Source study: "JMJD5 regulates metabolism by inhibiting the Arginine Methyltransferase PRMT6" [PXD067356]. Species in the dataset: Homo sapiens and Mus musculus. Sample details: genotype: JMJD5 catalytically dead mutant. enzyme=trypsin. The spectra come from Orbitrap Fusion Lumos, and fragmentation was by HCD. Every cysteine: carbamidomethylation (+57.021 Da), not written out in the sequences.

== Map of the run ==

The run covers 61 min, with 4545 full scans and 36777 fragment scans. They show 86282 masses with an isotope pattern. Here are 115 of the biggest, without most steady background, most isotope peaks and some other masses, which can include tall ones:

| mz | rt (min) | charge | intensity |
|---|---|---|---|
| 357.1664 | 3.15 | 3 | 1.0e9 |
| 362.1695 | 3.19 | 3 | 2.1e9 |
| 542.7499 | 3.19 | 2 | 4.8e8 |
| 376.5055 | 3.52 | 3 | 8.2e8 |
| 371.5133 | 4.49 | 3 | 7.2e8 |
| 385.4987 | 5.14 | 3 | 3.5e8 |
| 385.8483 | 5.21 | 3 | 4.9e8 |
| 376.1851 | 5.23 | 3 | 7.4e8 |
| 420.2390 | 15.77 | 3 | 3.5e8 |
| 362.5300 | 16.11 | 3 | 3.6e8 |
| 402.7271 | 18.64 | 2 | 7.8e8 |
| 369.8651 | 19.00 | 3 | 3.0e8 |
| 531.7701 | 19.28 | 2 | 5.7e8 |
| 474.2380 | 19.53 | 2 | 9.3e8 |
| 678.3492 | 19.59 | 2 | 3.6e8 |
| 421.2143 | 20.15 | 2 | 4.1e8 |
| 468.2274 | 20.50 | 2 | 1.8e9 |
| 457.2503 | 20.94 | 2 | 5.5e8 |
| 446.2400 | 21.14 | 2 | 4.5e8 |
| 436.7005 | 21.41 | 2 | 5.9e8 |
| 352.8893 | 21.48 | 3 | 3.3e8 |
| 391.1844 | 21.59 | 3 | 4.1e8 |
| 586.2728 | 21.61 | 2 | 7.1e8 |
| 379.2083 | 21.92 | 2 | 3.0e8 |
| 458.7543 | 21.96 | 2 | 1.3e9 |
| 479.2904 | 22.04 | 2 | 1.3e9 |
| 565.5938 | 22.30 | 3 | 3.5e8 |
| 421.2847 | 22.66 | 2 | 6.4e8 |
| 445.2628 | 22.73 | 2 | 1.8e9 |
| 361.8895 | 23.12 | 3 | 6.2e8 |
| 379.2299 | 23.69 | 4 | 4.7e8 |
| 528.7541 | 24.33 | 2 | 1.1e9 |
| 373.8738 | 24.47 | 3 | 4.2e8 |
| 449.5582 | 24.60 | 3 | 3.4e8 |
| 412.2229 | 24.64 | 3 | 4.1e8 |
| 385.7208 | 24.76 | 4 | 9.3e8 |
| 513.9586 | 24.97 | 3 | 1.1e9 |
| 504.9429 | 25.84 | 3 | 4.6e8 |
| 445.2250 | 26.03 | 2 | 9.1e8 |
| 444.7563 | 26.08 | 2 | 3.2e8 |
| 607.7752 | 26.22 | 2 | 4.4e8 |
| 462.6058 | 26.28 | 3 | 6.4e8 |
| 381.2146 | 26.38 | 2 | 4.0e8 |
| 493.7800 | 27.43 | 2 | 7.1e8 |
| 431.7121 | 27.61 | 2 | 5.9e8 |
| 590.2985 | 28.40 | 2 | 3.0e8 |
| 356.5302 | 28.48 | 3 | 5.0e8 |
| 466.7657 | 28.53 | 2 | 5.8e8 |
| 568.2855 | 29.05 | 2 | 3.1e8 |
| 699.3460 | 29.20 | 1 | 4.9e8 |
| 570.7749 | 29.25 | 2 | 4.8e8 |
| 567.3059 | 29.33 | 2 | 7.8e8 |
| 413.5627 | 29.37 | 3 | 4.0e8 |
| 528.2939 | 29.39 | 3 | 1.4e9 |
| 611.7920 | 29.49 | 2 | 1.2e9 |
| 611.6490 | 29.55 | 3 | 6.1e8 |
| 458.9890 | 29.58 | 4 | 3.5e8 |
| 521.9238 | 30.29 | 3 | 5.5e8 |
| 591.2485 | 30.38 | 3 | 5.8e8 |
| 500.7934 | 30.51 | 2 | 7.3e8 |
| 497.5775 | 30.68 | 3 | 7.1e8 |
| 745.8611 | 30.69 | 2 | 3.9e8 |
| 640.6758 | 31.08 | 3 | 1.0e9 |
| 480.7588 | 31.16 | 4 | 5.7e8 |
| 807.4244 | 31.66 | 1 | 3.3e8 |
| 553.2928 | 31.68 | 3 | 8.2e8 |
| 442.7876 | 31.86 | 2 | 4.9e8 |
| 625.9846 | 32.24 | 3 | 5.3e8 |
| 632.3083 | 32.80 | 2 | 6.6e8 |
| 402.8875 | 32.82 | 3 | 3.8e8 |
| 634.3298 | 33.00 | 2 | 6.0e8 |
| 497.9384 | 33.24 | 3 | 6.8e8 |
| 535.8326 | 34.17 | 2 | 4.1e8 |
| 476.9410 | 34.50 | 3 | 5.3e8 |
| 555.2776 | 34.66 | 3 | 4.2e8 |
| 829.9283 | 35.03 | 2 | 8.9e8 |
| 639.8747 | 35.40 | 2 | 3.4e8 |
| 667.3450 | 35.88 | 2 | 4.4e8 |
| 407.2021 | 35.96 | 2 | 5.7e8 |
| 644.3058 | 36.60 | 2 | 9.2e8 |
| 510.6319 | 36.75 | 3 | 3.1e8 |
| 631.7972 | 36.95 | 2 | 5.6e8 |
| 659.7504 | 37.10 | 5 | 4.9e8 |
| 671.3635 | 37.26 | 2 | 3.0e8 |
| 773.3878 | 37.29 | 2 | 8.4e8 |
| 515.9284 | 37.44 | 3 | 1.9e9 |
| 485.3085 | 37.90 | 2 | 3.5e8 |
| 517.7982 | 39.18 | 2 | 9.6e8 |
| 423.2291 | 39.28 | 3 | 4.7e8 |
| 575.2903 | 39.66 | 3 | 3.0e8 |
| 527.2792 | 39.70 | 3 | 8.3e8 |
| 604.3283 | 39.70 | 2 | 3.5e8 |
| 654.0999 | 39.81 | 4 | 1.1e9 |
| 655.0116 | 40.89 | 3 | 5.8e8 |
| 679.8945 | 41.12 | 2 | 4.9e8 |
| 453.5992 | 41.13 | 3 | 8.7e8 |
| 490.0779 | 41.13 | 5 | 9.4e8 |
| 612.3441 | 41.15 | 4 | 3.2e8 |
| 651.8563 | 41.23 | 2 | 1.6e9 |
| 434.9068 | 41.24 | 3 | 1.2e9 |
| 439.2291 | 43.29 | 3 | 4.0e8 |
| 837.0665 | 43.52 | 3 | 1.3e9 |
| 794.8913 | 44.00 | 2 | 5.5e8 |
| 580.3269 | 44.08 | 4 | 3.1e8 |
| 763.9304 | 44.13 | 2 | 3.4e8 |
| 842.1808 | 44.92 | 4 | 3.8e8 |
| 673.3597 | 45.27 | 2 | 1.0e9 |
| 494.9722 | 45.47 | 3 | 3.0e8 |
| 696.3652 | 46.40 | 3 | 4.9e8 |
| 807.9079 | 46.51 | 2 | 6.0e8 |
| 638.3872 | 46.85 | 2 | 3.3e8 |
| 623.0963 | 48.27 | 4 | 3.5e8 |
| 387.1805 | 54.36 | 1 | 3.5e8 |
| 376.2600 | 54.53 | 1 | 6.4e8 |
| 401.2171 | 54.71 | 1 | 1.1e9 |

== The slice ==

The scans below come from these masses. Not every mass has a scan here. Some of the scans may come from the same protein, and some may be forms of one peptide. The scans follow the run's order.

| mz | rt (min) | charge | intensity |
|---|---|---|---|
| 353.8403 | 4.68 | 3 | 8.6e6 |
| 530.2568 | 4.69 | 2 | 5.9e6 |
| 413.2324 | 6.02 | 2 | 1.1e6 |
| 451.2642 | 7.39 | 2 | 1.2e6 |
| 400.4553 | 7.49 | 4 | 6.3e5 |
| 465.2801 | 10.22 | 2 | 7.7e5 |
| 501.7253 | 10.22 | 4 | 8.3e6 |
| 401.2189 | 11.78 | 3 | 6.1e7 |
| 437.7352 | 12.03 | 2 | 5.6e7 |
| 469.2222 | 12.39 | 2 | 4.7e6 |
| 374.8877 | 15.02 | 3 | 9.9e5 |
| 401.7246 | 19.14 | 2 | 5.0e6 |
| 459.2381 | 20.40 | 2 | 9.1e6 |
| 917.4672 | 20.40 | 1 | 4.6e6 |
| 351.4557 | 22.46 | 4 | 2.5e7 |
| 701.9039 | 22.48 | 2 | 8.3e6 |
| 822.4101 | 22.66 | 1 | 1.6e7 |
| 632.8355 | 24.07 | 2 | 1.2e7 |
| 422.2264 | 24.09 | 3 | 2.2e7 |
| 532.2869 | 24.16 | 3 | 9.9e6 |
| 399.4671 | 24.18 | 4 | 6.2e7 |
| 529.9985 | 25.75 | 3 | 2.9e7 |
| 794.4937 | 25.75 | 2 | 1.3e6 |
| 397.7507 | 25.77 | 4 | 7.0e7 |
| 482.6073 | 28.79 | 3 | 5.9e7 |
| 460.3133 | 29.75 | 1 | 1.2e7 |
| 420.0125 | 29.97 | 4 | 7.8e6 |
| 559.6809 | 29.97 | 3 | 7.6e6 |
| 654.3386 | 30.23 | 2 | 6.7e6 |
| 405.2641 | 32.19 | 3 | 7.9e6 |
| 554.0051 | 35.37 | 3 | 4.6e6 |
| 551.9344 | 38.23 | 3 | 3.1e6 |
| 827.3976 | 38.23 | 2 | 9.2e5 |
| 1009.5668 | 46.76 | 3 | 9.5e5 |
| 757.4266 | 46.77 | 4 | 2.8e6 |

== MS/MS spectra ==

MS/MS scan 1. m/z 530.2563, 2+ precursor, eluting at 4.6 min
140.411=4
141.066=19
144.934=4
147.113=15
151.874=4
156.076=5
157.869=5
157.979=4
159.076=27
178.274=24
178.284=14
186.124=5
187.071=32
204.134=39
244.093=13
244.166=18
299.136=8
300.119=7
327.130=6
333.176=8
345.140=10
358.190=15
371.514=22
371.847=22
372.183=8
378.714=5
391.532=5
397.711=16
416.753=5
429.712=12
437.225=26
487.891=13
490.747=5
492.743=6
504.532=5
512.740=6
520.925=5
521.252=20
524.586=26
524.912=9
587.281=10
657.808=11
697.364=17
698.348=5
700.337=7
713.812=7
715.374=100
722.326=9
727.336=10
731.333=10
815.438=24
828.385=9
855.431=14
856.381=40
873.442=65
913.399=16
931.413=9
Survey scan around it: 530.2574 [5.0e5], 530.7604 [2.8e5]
Fragment matches: y1 at 147.11, a2 at 159.08, y2-H2O at 186.12, b2 at 187.07, y2 at 204.13, b3 at 244.09, b4-H2O at 327.13, y3 at 333.18, b4 at 345.14, y6^2 at 358.19, y8^2 at 437.23, y9-H2O^2 at 492.74, parent-H2O^2 at 521.25, y6-H2O at 697.36, y6-NH3 at 698.35, y6 at 715.37, b7 at 727.34, a8 at 828.39, y8-H2O at 855.43, b8 at 856.38, y8 at 873.44, b9 at 913.40
Proposed sequence: GEGTPREEGK
Estimated confidence: 0.99
Competing matches: none found

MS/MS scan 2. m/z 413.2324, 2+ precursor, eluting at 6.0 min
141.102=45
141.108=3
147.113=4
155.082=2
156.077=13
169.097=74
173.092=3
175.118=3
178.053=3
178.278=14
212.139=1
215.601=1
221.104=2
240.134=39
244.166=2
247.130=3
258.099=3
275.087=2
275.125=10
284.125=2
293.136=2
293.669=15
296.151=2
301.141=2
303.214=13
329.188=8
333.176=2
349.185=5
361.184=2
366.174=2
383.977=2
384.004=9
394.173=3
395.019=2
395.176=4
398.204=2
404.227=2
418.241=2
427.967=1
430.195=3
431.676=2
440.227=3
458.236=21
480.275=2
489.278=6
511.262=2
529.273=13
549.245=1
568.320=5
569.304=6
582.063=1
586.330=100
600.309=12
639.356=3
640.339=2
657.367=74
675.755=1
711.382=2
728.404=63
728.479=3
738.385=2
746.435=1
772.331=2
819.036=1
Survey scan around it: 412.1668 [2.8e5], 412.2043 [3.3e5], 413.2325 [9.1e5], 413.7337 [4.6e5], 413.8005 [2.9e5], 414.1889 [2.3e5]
Fragment matches: a2 at 141.10, y1 at 147.11, b2 at 169.10, a3 at 212.14, b3 at 240.13, internal PAD at 284.13, y5^2 at 293.67, y2 at 303.21, y6^2 at 329.19, parent-H2O^2 at 404.23, y3 at 418.24, internal PADR at 440.23, y4 at 489.28, y5-H2O at 568.32, y5-NH3 at 569.30, y5 at 586.33, y6-H2O at 639.36, y6-NH3 at 640.34, y6 at 657.37, y7-NH3 at 711.38, y7 at 728.40
Proposed sequence: PAAPADRK
Estimated confidence: 0.99
Competing matches: none found

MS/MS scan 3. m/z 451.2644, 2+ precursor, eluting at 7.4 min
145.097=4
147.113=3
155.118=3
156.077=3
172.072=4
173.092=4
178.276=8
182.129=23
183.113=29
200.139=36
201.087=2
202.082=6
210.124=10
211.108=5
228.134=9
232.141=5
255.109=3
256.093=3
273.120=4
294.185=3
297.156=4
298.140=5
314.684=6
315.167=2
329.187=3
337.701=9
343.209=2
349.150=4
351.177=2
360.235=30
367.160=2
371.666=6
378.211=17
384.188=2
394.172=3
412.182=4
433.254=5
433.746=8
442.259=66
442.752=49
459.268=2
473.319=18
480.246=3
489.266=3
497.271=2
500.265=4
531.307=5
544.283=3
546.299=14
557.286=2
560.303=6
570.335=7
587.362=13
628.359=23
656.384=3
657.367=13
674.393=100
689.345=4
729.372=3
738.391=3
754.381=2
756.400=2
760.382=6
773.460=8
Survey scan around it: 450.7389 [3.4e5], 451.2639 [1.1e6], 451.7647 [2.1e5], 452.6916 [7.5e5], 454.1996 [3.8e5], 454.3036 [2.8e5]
Fragment matches: y1 at 147.11, a2 at 200.14, internal SN at 202.08, b2-H2O at 210.12, b2-NH3 at 211.11, b2 at 228.13, y5^2 at 294.19, b3-H2O at 297.16, b3-NH3 at 298.14, b3 at 315.17, y6-NH3^2 at 329.19, y6^2 at 337.70, y3-NH3 at 343.21, y3 at 360.24, b7^2 at 378.21, b4-NH3 at 412.18, parent-H2O^2 at 442.26, parent-NH3^2 at 442.75, y4 at 473.32, y5-NH3 at 570.34, y5 at 587.36, y6-H2O at 656.38, y6-NH3 at 657.37, y6 at 674.39, b7-NH3 at 738.39, y7 at 773.46
Proposed sequence: QVSNIGRK
Estimated confidence: 0.99
Competing matches: none found

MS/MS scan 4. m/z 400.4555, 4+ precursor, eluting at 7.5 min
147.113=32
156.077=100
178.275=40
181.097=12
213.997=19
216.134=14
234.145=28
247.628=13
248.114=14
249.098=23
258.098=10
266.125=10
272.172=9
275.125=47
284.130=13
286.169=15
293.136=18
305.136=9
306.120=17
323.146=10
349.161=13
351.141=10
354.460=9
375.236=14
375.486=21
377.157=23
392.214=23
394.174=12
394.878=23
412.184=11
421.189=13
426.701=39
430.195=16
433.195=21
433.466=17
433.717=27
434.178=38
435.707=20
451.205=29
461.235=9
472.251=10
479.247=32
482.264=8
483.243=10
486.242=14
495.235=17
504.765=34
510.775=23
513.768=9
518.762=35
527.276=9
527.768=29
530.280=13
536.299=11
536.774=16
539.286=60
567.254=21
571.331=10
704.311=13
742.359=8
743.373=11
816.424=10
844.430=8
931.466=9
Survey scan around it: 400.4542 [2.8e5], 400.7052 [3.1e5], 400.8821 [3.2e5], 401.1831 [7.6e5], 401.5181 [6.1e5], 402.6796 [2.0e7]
Fragment matches: y1 at 147.11, y2-H2O at 216.13, y2 at 234.15, b2-H2O at 248.11, b2-NH3 at 249.10, b2 at 266.13, b3-H2O at 305.14, b3-NH3 at 306.12, b3 at 323.15, b4-NH3 at 377.16, y4 at 392.21, b5-H2O at 433.20, b5-NH3 at 434.18, b5 at 451.21, y5-H2O at 461.24, y5 at 479.25, y9^2 at 482.26, b11-H2O^2 at 495.24, y10^2 at 510.78, y11-H2O^2 at 530.28, y11^2 at 539.29
Proposed sequence: QHGAGAGGTRNISGTSK
Estimated confidence: 0.99
Competing matches: none found

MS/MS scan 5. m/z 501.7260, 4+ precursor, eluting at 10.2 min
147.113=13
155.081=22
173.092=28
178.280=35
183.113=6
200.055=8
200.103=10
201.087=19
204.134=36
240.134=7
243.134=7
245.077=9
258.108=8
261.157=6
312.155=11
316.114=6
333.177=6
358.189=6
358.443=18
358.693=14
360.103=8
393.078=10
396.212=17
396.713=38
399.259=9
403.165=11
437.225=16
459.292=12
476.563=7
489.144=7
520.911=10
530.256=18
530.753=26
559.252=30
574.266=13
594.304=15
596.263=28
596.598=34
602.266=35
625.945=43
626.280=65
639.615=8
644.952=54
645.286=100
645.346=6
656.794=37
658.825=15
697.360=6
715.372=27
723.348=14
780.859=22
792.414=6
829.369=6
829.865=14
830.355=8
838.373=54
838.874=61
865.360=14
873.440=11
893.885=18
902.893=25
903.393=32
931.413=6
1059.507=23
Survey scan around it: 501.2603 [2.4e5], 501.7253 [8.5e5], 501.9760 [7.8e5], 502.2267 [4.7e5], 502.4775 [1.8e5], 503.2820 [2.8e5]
Against scan 1, this peptide measures about 944.38 Da heavier. Shared peaks include that scan's y1, y2, y3, y6, y6^2, y8 and y8^2.
Fragment matches: y1 at 147.11, internal AE-CO at 173.09, b3 at 200.10, internal AE at 201.09, y2 at 204.13, internal ED at 245.08, internal GAE at 258.11, internal AED at 316.11, y3 at 333.18, y6^2 at 358.19, internal EDD at 360.10, y8^2 at 437.23, internal EDDE at 489.14, y14^3 at 520.91, y10^2 at 530.26, y15^3 at 559.25, y11^2 at 594.30, y16^3 at 602.27, y17^3 at 625.95, y17^3 13C at 626.28, y18^3 at 644.95, y18^3 13C at 645.29, y12^2 at 658.83, y6-H2O at 697.36, y6 at 715.37, y13^2 at 723.35, y14^2 at 780.86, y15-H2O^2 at 829.37, y15-NH3^2 at 829.87, y15^2 at 838.37, y15^2 13C at 838.87, y8 at 873.44, y16-H2O^2 at 893.89, y16^2 at 902.89, y16^2 13C at 903.39, y10 at 1059.51
Proposed sequence: AGAEDDEEKGEGTPREEGK
Estimated confidence: 0.99
Competing matches: none found

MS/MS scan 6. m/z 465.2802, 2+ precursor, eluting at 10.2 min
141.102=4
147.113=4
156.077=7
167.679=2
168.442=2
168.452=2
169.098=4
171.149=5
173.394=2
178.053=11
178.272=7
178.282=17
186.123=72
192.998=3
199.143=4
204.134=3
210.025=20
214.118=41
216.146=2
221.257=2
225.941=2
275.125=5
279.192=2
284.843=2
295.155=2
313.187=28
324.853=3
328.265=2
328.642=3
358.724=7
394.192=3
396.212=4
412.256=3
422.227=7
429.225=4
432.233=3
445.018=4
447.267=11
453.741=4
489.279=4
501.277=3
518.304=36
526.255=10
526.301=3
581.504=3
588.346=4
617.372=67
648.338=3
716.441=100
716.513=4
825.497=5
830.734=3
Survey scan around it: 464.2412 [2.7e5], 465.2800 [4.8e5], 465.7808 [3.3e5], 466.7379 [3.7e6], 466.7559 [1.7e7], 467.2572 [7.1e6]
Fragment matches: y1 at 147.11, internal VV-CO at 171.15, a2 at 186.12, internal VV at 199.14, b2 at 214.12, b3 at 313.19, y7^2 at 358.72, b4 at 412.26, y4 at 447.27, y5-NH3 at 501.28, y5 at 518.30, y6 at 617.37, y7 at 716.44
Proposed sequence: NVVVAGRSK
Estimated confidence: 0.99
Competing matches: none found

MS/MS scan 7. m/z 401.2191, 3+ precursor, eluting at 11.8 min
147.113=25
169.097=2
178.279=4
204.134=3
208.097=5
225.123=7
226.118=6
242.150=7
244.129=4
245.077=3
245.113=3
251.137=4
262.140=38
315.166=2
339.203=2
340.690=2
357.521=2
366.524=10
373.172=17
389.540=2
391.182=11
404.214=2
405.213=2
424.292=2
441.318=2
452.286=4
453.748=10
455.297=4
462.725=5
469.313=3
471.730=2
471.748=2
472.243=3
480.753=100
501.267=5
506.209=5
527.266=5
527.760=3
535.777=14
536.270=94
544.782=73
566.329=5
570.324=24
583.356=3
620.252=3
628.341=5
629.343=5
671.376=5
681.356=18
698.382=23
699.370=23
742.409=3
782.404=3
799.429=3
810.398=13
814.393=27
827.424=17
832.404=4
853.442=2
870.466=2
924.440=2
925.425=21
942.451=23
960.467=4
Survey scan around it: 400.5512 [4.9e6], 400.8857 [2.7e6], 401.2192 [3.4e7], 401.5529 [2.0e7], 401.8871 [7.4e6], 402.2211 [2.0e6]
Fragment matches: -
Proposed sequence: no confident match

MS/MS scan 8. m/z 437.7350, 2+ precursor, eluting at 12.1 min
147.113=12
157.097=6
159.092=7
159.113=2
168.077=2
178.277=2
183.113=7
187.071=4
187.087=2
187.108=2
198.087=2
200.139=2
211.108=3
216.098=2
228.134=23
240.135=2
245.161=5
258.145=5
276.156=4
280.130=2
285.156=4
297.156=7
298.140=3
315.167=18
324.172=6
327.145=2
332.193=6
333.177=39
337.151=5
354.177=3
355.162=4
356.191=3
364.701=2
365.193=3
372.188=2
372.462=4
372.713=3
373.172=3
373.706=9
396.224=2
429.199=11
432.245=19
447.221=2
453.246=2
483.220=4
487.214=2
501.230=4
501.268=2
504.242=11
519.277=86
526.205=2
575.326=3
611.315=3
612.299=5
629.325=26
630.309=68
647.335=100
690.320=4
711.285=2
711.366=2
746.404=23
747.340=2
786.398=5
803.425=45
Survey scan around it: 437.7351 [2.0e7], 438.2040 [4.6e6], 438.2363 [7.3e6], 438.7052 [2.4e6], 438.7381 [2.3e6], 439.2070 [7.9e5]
Fragment matches: y1 at 147.11, internal GV at 157.10, internal SV-CO at 159.11, internal GE at 187.07, internal SV at 187.11, internal QS-H2O at 198.09, a3 at 200.14, internal QS at 216.10, b3 at 228.13, y2-H2O at 258.15, y2 at 276.16, internal GVQ at 285.16, y3-H2O at 315.17, y6^2 at 324.17, y3 at 333.18, b4 at 356.19, y7-H2O^2 at 364.70, y7-NH3^2 at 365.19, internal GVQS at 372.19, internal SVGE at 373.17, y7^2 at 373.71, y4 at 432.25, y5-H2O at 501.27, y5 at 519.28, y6-H2O at 629.33, y6-NH3 at 630.31, y6 at 647.34, y7 at 746.40, y8-NH3 at 786.40, y8 at 803.43
Proposed sequence: AGVQSVGEK
Estimated confidence: 0.99
Competing matches: none found

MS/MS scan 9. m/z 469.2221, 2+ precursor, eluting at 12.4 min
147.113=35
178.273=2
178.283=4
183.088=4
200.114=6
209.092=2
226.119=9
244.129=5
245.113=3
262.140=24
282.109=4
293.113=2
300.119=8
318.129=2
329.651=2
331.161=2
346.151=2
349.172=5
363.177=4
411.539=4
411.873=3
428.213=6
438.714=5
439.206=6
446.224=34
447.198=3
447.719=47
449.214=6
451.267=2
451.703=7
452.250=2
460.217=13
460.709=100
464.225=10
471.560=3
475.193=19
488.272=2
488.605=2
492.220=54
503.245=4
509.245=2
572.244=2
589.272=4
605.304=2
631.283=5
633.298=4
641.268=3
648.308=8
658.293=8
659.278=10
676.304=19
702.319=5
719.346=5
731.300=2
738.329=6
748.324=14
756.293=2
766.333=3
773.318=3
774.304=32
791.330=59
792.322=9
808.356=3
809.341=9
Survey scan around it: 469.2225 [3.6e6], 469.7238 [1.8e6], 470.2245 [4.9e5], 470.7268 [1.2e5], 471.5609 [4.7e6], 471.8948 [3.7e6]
Fragment matches: y1 at 147.11, b1 at 200.11, y2-H2O at 244.13, y2-NH3 at 245.11, y2 at 262.14, internal PSD-H2O at 282.11, internal YE at 293.11, internal PSD at 300.12, b5-H2O^2 at 329.65, y3-H2O at 331.16, b2-NH3 at 346.15, y3 at 349.17, b2 at 363.18, y4-H2O at 428.21, y4 at 446.22, parent-H2O^2 at 460.22, parent-NH3^2 at 460.71, a3 at 464.23, b3-NH3 at 475.19, b3 at 492.22, b4-NH3 at 572.24, b4 at 589.27, a5 at 648.31, b5-H2O at 658.29, b5-NH3 at 659.28, b5 at 676.30, y6 at 738.33, b6-H2O at 773.32, b6-NH3 at 774.30, b6 at 791.33
Proposed sequence: (+43.01)-RYEPSDK
Estimated confidence: 0.90
Competing matches: none found

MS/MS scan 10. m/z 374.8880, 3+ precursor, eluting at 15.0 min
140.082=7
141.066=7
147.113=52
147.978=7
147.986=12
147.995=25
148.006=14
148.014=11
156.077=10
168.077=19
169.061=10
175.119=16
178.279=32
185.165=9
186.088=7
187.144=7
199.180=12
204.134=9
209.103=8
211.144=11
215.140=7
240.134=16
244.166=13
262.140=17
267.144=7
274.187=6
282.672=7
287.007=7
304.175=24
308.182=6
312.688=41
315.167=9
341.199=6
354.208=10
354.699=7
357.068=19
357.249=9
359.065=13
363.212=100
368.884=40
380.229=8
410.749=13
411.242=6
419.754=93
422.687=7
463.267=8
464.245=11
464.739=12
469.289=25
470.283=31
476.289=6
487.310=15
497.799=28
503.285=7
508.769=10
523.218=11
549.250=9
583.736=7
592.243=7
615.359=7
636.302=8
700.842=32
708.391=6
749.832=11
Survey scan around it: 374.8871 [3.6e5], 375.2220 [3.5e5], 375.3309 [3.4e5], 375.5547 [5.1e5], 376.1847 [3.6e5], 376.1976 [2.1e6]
Fragment matches: b2-H2O at 168.08, b2-NH3 at 169.06, y1 at 175.12, b2 at 186.09, internal LT-CO at 187.14, internal LT at 215.14, b3-H2O at 267.14, y2 at 274.19, y5-NH3^2 at 304.18, y5^2 at 312.69, y6-H2O^2 at 354.21, y6-NH3^2 at 354.70, y6^2 at 363.21, parent-H2O^3 at 368.88, b4-H2O at 380.23, y7-H2O^2 at 410.75, y7-NH3^2 at 411.24, y7^2 at 419.75, y8^2 at 469.29, y4-NH3 at 470.28, y4 at 487.31, y9^2 at 497.80, y6-NH3 at 708.39
Proposed sequence: QGVLTHGRVR
Estimated confidence: 0.99
Competing matches: none found

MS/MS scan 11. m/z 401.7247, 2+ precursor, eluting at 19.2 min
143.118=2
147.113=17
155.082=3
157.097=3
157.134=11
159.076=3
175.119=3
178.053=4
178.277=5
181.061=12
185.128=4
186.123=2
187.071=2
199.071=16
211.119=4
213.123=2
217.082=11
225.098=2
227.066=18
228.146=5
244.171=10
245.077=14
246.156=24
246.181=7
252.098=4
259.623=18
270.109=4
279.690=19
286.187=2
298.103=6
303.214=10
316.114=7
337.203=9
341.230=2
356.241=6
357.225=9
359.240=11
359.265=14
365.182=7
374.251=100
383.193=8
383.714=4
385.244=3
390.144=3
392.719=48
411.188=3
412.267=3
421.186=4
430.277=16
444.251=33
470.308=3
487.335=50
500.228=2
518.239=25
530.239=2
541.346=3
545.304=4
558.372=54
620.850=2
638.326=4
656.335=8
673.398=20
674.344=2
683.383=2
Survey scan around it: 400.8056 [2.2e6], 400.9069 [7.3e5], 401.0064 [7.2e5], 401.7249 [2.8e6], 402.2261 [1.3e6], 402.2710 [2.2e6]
Fragment matches: y1 at 147.11, internal AI-CO at 157.13, internal DA-CO at 159.08, internal AI at 185.13, internal DA at 187.07, a2 at 217.08, b2-H2O at 227.07, internal AR at 228.15, y4^2 at 244.17, b2 at 245.08, y5^2 at 279.69, y2-NH3 at 286.19, b3-H2O at 298.10, y2 at 303.21, b3 at 316.11, y6^2 at 337.20, internal IAR at 341.23, y3-H2O at 356.24, y3-NH3 at 357.23, y3 at 374.25, parent-H2O^2 at 392.72, b4-H2O at 411.19, internal AIAR at 412.27, y4-NH3 at 470.31, y4 at 487.34, y5-NH3 at 541.35, y5 at 558.37, b6-H2O at 638.33, b6 at 656.34, y6 at 673.40
Proposed sequence: EDAIARK
Estimated confidence: 0.99
Competing matches: none found

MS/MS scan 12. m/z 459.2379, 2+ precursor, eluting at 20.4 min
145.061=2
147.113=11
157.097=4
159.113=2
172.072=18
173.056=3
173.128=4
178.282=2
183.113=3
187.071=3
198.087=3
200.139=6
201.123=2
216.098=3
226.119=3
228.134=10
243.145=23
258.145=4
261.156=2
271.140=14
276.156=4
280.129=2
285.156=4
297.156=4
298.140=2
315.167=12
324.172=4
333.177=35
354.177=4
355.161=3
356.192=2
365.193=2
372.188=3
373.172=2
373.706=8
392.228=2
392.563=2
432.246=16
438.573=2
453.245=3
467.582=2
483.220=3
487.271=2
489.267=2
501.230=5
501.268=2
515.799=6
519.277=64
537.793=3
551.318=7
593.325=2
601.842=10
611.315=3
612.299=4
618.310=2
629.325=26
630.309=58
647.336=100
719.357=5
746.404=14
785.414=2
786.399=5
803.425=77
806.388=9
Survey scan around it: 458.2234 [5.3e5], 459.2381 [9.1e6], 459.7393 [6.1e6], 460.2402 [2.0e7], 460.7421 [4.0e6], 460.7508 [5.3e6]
Against scan 8, the neutral mass is about 43.01 Da heavier. The peaks in common include scan 8's y3, y4, y5, y6, y6^2, y7, y7^2 and y8. Shifted by that mass: that scan's b3 to 271.14.
Fragment matches: y1 at 147.11, internal GV at 157.10, b2 at 172.07, internal GE at 187.07, internal QS-H2O at 198.09, internal VQ-CO at 200.14, internal QS at 216.10, internal VQ at 228.13, a3 at 243.15, y2-H2O at 258.15, b3 at 271.14, y2 at 276.16, internal GVQ at 285.16, y3-H2O at 315.17, y6^2 at 324.17, y3 at 333.18, y7-NH3^2 at 365.19, internal GVQS at 372.19, internal SVGE at 373.17, y7^2 at 373.71, y4 at 432.25, y5-H2O at 501.27, y5 at 519.28, y6-H2O at 629.33, y6-NH3 at 630.31, y6 at 647.34, y7 at 746.40, y8-H2O at 785.41, y8-NH3 at 786.40, y8 at 803.43
Proposed sequence: (+43.01)-AGVQSVGEK
Estimated confidence: 0.85
Competing matches: none found

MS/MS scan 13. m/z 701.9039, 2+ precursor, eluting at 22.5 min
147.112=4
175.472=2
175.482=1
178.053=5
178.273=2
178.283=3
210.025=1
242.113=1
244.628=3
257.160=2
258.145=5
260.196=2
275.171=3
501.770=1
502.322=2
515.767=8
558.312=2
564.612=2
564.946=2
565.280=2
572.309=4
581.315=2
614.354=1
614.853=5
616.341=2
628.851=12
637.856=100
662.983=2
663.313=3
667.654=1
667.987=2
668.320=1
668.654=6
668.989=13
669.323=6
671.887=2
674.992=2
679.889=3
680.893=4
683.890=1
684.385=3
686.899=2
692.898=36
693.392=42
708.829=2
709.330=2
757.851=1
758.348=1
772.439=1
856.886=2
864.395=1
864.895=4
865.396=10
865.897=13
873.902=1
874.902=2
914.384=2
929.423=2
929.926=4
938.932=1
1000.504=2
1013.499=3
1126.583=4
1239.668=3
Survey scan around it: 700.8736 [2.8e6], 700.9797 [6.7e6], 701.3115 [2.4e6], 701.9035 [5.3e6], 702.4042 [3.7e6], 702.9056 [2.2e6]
Fragment matches: y1 at 147.11, b3-H2O at 242.11, y2 at 260.20, y4 at 502.32, b9^2 at 515.77, b10^2 at 572.31, y10-NH3^2 at 614.35, b6 at 616.34, b11^2 at 628.85, parent-H2O^2 at 692.90, parent-NH3^2 at 693.39, b7 at 772.44, b9-NH3 at 1013.50, b10-NH3 at 1126.58, b11-NH3 at 1239.67
Proposed sequence: ASTLSRREELLK
Estimated confidence: 0.99
Competing matches: none found

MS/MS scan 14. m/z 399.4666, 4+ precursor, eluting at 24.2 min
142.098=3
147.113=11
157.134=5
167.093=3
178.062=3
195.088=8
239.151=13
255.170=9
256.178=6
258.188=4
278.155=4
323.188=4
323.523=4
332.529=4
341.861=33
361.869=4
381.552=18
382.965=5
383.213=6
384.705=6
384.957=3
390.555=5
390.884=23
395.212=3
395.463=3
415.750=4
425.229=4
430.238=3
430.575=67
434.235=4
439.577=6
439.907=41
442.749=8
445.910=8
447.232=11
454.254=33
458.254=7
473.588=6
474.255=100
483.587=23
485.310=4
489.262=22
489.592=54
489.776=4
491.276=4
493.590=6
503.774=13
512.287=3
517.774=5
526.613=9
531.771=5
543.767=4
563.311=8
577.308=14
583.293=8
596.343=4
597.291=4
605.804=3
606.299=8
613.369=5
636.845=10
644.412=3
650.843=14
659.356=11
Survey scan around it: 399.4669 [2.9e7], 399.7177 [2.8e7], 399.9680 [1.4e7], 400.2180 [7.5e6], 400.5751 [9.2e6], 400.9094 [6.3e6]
Fragment matches: y1 at 147.11, b2-NH3 at 239.15, b4^2 at 255.17, b2 at 256.18, y2 at 278.16, b8^3 at 341.86, b9^3 at 390.88, parent-NH3^4 at 395.21, parent-NH3^4 13C at 395.46, b7^2 at 434.24, b10^3 at 439.91, y10^3 at 447.23, b11^3 at 483.59, b8-NH3^2 at 503.77, b8^2 at 512.29, y8^2 at 543.77, b9-NH3^2 at 577.31, b10-NH3^2 at 650.84, b10^2 at 659.36
Proposed sequence: VRPRPTCRFFMK
Estimated confidence: 0.99
Competing matches: none found

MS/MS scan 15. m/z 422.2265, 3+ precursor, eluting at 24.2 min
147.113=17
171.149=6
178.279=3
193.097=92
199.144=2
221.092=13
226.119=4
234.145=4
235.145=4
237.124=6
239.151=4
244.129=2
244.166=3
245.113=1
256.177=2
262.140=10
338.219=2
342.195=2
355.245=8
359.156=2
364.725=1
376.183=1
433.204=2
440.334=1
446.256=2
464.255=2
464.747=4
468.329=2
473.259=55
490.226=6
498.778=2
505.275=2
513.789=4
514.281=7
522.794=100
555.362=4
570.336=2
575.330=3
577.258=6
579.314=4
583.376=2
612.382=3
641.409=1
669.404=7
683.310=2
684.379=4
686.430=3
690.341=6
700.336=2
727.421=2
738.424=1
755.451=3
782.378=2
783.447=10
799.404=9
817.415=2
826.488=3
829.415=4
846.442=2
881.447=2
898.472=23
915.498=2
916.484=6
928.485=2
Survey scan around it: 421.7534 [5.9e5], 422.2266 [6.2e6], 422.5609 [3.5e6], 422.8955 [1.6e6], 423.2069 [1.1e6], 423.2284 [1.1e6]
Fragment matches: y1 at 147.11, internal VV-CO at 171.15, a2 at 193.10, internal VV at 199.14, b2 at 221.09, y2-H2O at 244.13, y2-NH3 at 245.11, internal VR at 256.18, y2 at 262.14, internal VVR at 355.25, y3-NH3 at 359.16, y3 at 376.18, y4 at 433.20, y9-H2O^2 at 464.26, y9-NH3^2 at 464.75, internal VVRI at 468.33, y9^2 at 473.26, y5 at 490.23, y10-H2O^2 at 513.79, y10-NH3^2 at 514.28, y10^2 at 522.79, b5 at 575.33, y6 at 577.26, y7 at 690.34, y8-NH3 at 829.42, y8 at 846.44, y9-NH3 at 928.49
Proposed sequence: GYVVRISGGNDK
Estimated confidence: 0.99
Competing matches: none found

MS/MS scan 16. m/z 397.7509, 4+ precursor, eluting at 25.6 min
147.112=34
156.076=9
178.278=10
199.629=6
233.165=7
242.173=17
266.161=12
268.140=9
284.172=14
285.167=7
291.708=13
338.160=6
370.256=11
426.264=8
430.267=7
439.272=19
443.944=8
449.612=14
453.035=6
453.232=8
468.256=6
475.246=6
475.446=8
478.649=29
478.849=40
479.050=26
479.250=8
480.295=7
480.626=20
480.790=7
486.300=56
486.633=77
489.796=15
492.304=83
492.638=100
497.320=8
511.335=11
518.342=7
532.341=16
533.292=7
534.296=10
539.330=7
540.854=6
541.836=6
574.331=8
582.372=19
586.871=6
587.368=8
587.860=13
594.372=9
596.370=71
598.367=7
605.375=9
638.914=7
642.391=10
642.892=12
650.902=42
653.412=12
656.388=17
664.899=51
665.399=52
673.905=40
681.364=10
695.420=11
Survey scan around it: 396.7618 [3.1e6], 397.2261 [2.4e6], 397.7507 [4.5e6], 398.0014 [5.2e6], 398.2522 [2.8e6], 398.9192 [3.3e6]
Fragment matches: y1 at 147.11, b3^2 at 199.63, y2-H2O at 266.16, y2 at 284.17, a3 at 370.26, y7^2 at 439.27, y8-H2O^2 at 480.79, y8^2 at 489.80, y12^3 at 492.30, y12^3 13C at 492.64, internal QRLV at 497.32, b4 at 511.34, b9^2 at 532.34, y9^2 at 539.33, y10-H2O^2 at 586.87, y10-H2O^2 13C at 587.37, internal PRVLQ at 594.37
Proposed sequence: IQRLVTPRVLQHK
Estimated confidence: 0.98
Competing matches: none found

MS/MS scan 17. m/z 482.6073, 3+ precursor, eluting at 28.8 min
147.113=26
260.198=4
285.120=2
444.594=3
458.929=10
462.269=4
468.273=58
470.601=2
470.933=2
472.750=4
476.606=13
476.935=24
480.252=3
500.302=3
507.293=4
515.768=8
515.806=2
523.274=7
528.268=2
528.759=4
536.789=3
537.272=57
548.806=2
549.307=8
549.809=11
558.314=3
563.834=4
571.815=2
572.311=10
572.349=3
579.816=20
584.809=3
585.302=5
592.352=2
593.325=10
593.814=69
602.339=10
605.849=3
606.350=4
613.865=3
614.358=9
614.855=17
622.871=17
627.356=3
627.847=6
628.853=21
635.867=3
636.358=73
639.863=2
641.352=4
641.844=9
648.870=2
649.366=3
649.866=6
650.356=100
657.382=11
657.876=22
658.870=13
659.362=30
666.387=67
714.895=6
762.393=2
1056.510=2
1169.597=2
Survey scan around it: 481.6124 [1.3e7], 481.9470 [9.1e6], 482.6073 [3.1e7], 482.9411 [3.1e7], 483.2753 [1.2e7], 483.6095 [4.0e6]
Relative to scan 13, this peptide measures about 43.01 Da heavier. Shared peaks include that scan's y1 and y2. Shifted by that mass, divided by the ion's charge: that scan's b9^2 to 537.27, b10^2 to 593.81, b11^2 to 650.36.
Fragment matches: y1 at 147.11, y2 at 260.20, b3-H2O at 285.12, y11^3 at 444.59, b8^2 at 472.75, parent-H2O^3 at 476.61, parent-NH3^3 at 476.94, y8-NH3^2 at 507.29, y8^2 at 515.81, b9-H2O^2 at 528.27, b9-NH3^2 at 528.76, b9^2 at 537.27, y9-NH3^2 at 563.83, y9^2 at 572.35, b10-H2O^2 at 584.81, b10-NH3^2 at 585.30, b10^2 at 593.81, y10-H2O^2 at 613.87, y10-NH3^2 at 614.36, y10^2 at 622.87, b11-H2O^2 at 641.35, b11-NH3^2 at 641.84, b11^2 at 650.36, y11-H2O^2 at 657.38, y11-NH3^2 at 657.88, y11^2 at 666.39, b9-NH3 at 1056.51, b10-NH3 at 1169.60
Proposed sequence: (+43.01)-ASTLSRREELLK
Estimated confidence: 0.80
Competing matches: none found

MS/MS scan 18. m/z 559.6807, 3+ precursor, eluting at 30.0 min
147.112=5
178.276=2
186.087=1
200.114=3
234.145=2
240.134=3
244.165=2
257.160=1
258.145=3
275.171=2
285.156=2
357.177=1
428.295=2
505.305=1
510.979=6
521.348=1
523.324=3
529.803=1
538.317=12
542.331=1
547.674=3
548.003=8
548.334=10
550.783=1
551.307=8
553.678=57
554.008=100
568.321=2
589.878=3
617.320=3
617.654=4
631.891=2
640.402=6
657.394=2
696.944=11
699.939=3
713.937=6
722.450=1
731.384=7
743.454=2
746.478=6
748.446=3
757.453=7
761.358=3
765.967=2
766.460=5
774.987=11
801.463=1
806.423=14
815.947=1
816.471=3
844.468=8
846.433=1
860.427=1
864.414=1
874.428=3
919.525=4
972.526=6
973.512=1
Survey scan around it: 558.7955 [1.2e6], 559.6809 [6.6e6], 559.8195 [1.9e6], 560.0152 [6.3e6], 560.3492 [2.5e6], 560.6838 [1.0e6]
Compared with scan 10, the neutral mass is about 554.38 Da heavier. Recurring here: scan 10's b2. Moved by the same mass, divided by the ion's charge: that scan's y5^2 to 589.88 (y10^2 here), y6^2 to 640.40 (y11^2 here), y7^2 to 696.94 (y12^2 here), y8^2 to 746.48 (y13^2 here), y9^2 to 774.99 (y14^2 here).
Fragment matches: y1 at 147.11, b2 at 186.09, y2 at 234.15, a3 at 257.16, b3 at 285.16, y9^2 at 521.35, parent-H2O^3 at 553.68, parent-NH3^3 at 554.01, y10^2 at 589.88, y11-NH3^2 at 631.89, y11^2 at 640.40, b12-NH3^2 at 657.39, y12^2 at 696.94, b13-NH3^2 at 713.94, b13^2 at 722.45, y13^2 at 746.48, b14-NH3^2 at 757.45, b14^2 at 765.97, y14^2 at 774.99
Proposed sequence: QGVLTHGRVRLLLSK
Estimated confidence: 0.99
Competing matches: none found

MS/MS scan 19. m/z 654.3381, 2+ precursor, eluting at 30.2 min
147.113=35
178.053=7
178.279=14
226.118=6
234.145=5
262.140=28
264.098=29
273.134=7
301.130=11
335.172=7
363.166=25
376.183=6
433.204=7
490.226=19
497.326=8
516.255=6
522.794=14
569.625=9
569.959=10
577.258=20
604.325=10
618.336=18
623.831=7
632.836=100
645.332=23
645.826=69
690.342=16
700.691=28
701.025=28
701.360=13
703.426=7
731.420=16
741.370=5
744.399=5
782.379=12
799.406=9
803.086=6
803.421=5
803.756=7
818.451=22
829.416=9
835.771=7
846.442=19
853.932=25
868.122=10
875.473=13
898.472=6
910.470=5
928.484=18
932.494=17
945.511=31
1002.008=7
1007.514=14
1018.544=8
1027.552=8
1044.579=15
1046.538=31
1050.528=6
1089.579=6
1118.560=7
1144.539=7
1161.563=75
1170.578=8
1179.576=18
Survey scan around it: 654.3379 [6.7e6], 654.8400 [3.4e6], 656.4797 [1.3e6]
Against scan 15, the neutral mass is about 43.00 Da heavier. Shared peaks include that scan's y2, y3, y4, y5, y6, y7, y8 and y10^2. Moved by the same mass: scan 15's b2 to 264.10, b5 to 618.34.
Fragment matches: y1 at 147.11, y2 at 262.14, b2 at 264.10, a3 at 335.17, b3 at 363.17, y3 at 376.18, y4 at 433.20, y5 at 490.23, y10^2 at 522.79, y6 at 577.26, y11^2 at 604.33, b5 at 618.34, parent-H2O^2 at 645.33, parent-NH3^2 at 645.83, y7 at 690.34, a6 at 703.43, b6 at 731.42, b7 at 818.45, y8-NH3 at 829.42, y8 at 846.44, b8 at 875.47, y9-NH3 at 928.48, b9 at 932.49, y9 at 945.51, a10 at 1018.54, y10-NH3 at 1027.55, y10 at 1044.58, b10 at 1046.54, b11-NH3 at 1144.54, b11 at 1161.56
Proposed sequence: (+43.01)-GYVVRISGGNDK
Estimated confidence: 0.90
Competing matches: none found

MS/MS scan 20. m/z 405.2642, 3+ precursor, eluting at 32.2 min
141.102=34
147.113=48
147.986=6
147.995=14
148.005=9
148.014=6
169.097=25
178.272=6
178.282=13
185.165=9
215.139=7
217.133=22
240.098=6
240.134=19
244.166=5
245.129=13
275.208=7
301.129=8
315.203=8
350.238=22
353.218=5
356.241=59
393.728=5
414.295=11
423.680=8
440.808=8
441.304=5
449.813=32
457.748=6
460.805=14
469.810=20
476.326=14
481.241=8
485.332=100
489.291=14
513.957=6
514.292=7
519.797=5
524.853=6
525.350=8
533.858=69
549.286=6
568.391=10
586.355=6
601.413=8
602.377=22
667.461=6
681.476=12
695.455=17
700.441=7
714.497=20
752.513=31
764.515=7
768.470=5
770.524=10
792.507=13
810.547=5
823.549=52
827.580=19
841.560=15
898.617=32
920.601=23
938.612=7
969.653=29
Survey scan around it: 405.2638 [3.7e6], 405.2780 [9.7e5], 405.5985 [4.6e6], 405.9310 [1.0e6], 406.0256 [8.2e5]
Fragment matches: internal PA-CO at 141.10, y1 at 147.11, internal PA at 169.10, a2 at 217.13, internal PAA at 240.13, b2 at 245.13, y2 at 275.21, internal PAAI at 353.22, y10^3 at 356.24, y7^2 at 414.30, y8-NH3^2 at 441.30, y8^2 at 449.81, y9^2 at 485.33, y10^2 at 533.86, y5 at 601.41, y6 at 714.50, y7 at 827.58, y8 at 898.62, y9 at 969.65
Proposed sequence: FPAAILRGLKK
Estimated confidence: 0.99
Competing matches: none found

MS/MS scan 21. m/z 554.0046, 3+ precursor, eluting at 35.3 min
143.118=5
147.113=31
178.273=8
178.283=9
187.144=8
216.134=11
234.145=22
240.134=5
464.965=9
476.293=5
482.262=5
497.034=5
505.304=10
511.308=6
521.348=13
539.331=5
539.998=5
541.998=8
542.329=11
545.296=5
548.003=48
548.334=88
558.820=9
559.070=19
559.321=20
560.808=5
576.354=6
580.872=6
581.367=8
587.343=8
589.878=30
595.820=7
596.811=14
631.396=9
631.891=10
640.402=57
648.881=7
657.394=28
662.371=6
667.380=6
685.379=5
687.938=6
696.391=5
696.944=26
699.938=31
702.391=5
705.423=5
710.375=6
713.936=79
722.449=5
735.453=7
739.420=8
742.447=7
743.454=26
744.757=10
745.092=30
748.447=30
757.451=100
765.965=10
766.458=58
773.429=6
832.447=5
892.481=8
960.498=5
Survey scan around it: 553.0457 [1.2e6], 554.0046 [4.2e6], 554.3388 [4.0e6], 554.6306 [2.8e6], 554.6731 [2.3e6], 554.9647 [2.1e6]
Compared with scan 18, the neutral mass is about 17.03 Da lighter. Shared peaks include that scan's y1, y2, y9^2, y10^2, y11^2 and y12^2. Shifted by that mass, divided by the ion's charge: that scan's b13^2 to 713.94, b14^2 to 757.45.
Fragment matches: y1 at 147.11, y2-H2O at 216.13, y2 at 234.15, a3 at 240.13, y12^3 at 464.97, b5 at 482.26, y9^2 at 521.35, parent-H2O^3 at 548.00, parent-NH3^3 at 548.33, y10-H2O^2 at 580.87, y10-NH3^2 at 581.37, y10^2 at 589.88, y11-H2O^2 at 631.40, y11-NH3^2 at 631.89, y11^2 at 640.40, b12-NH3^2 at 648.88, b12^2 at 657.39, y12-H2O^2 at 687.94, y12^2 at 696.94, b13-NH3^2 at 705.42, b13^2 at 713.94, b14-H2O^2 at 748.45, b14^2 at 757.45, b8 at 832.45
Proposed sequence: (-17.03)-QGVLTHGRVRLLLSK
Estimated confidence: 0.99
Competing matches: none found

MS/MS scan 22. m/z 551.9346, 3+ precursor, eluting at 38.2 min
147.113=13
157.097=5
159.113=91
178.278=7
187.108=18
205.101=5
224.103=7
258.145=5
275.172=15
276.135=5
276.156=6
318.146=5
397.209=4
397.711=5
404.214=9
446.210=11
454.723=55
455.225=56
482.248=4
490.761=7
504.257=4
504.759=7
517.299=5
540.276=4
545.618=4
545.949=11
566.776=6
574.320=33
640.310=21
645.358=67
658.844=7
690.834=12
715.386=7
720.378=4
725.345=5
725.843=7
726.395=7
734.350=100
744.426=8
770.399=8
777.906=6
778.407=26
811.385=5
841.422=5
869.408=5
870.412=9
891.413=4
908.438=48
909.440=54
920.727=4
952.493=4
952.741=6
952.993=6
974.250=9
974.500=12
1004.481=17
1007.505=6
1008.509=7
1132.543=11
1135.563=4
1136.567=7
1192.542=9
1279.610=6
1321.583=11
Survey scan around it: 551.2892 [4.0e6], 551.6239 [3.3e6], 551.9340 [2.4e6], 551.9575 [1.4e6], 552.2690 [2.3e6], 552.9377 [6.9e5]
Fragment matches: y1 at 147.11, a2 at 159.11, b2 at 187.11, y2-H2O at 258.15, y2 at 276.16, y8^2 at 566.78, y9^2 at 640.31, y10^2 at 690.83, y11-H2O^2 at 725.35, y11-NH3^2 at 725.84, y5 at 726.40, y11^2 at 734.35, y6 at 841.42, y7 at 1004.48, y8 at 1132.54, y9 at 1279.61
Proposed sequence: SVSTFQYDRFFEK
Estimated confidence: 0.99
Competing matches: none found

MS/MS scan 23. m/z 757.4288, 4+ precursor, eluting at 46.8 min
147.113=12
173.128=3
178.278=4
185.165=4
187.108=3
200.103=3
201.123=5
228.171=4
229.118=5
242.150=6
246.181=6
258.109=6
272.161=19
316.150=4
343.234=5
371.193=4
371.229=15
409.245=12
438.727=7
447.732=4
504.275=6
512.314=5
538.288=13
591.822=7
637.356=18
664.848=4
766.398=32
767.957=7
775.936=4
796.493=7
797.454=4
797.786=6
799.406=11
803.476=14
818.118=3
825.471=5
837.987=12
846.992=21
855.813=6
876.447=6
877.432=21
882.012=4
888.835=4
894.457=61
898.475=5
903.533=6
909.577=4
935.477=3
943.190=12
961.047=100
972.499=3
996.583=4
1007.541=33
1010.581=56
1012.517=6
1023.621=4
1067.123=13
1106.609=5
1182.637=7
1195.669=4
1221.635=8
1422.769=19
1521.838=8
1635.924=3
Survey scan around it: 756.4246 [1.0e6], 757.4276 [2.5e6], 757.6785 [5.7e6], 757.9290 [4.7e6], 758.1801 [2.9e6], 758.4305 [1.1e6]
Fragment matches: y1 at 147.11, internal VT-CO at 173.13, internal AGA at 200.10, internal VT at 201.12, y2-H2O at 228.17, internal LD at 229.12, internal IQ at 242.15, y2 at 246.18, internal QE at 258.11, b3 at 272.16, internal SLD at 316.15, a4 at 343.23, internal IQE at 371.19, b4 at 371.23, y3 at 409.25, y7-H2O^2 at 438.73, y7^2 at 447.73, y8^2 at 504.28, b10^2 at 512.31, y4 at 538.29, y5 at 637.36, y6 at 766.40, b16^2 at 767.96, b8 at 796.49, b24^3 at 797.45, b24^3 13C at 797.79, b17^2 at 803.48, b18-H2O^2 at 837.99, b18^2 at 846.99, y7-H2O at 876.45, y7-NH3 at 877.43, y7 at 894.46, b19^2 at 903.53, b9 at 909.58, b20^2 at 961.05, y8 at 1007.54, b21^2 at 1010.58, b10 at 1023.62, b22^2 at 1067.12, y9 at 1106.61, b24^2 at 1195.67, y10 at 1221.64
Proposed sequence: SALVKPVTINVGRAGAASLDVIQEVEYVK
Estimated confidence: 0.98
Competing matches: none found

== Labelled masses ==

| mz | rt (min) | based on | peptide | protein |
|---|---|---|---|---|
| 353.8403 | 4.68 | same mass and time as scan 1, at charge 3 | GEGTPREEGK | ZC3H18 |
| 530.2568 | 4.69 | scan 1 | GEGTPREEGK | ZC3H18 |
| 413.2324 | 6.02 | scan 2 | PAAPADRK | ZC3H18 |
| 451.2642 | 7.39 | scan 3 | QVSNIGRK | DDX41 |
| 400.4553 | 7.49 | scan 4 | QHGAGAGGTRNISGTSK | ALAS1 |
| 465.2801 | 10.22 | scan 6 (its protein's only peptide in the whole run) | NVVVAGRSK | MTHFD2L (or a close relative) (rests on one peptide) |
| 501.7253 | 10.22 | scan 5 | AGAEDDEEKGEGTPREEGK | ZC3H18 |
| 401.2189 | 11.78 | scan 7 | unknown | - |
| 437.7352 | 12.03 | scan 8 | AGVQSVGEK | ZC3H18 |
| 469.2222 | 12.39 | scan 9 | (+43.01)-RYEPSDK | ZC3H18 |
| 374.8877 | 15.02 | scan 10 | QGVLTHGRVR | RPS6 |
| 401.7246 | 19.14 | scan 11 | EDAIARK | ZC3H18 |
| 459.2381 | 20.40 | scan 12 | (+43.01)-AGVQSVGEK | ZC3H18 |
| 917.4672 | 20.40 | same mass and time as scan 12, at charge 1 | (+43.01)-AGVQSVGEK | ZC3H18 |
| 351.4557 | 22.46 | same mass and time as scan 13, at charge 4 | ASTLSRREELLK | ZC3H18 |
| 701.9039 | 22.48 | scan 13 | ASTLSRREELLK | ZC3H18 |
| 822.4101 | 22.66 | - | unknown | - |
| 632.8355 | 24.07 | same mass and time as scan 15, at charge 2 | GYVVRISGGNDK | RPS6 |
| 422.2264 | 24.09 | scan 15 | GYVVRISGGNDK | RPS6 |
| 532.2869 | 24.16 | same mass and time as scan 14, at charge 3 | VRPRPTCRFFMK | ZC3H18 |
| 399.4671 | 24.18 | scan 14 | VRPRPTCRFFMK | ZC3H18 |
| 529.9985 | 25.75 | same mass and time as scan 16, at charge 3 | IQRLVTPRVLQHK | RPS6 |
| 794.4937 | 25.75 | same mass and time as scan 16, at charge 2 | IQRLVTPRVLQHK | RPS6 |
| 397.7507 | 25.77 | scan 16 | IQRLVTPRVLQHK | RPS6 |
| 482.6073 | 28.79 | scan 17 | (+43.01)-ASTLSRREELLK (uncertain) | ZC3H18, if the peptide is right |
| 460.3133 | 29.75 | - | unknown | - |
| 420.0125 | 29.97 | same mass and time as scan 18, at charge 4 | QGVLTHGRVRLLLSK | RPS6 |
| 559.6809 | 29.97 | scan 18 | QGVLTHGRVRLLLSK | RPS6 |
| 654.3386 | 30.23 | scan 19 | (+43.01)-GYVVRISGGNDK | RPS6 |
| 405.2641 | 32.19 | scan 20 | FPAAILRGLKK | DDX41 |
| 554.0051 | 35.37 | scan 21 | (-17.03)-QGVLTHGRVRLLLSK | RPS6 |
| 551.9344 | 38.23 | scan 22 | SVSTFQYDRFFEK | ALAS1 |
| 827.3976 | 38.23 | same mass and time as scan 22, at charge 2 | SVSTFQYDRFFEK | ALAS1 |
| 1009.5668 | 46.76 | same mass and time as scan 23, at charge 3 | SALVKPVTINVGRAGAASLDVIQEVEYVK | DDX41 |
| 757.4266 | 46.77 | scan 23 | SALVKPVTINVGRAGAASLDVIQEVEYVK | DDX41 |

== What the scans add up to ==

- Scans 1, 2, 5, 8, 9, 11, 12, 13 and 14: 8 peptides of Zinc finger CCCH domain-containing protein 18 (ZC3H18, Q86VM9). These scans cover residues 150-177, 218-229, 832-838, 882-889, 922-933 and 939-945 of its 953 residues. Scan 17 may belong here too.
- Scans 3, 20 and 23: 3 peptides of Probable ATP-dependent RNA helicase DDX41 (DDX41, Q9UJV9). These scans cover residues 188-198, 388-416 and 605-612 of its 622 residues.
- Scans 4 and 22: 2 peptides of 5-aminolevulinate synthase, non-specific, mitochondrial (ALAS1, P13196). These scans cover residues 193-205 and 272-288 of its 640 residues.
- Scans 10, 15, 16, 18, 19 and 21: 4 peptides of Small ribosomal subunit protein eS6 (RPS6, P62753). These scans cover residues 47-58, 65-79 and 176-188 of its 249 residues.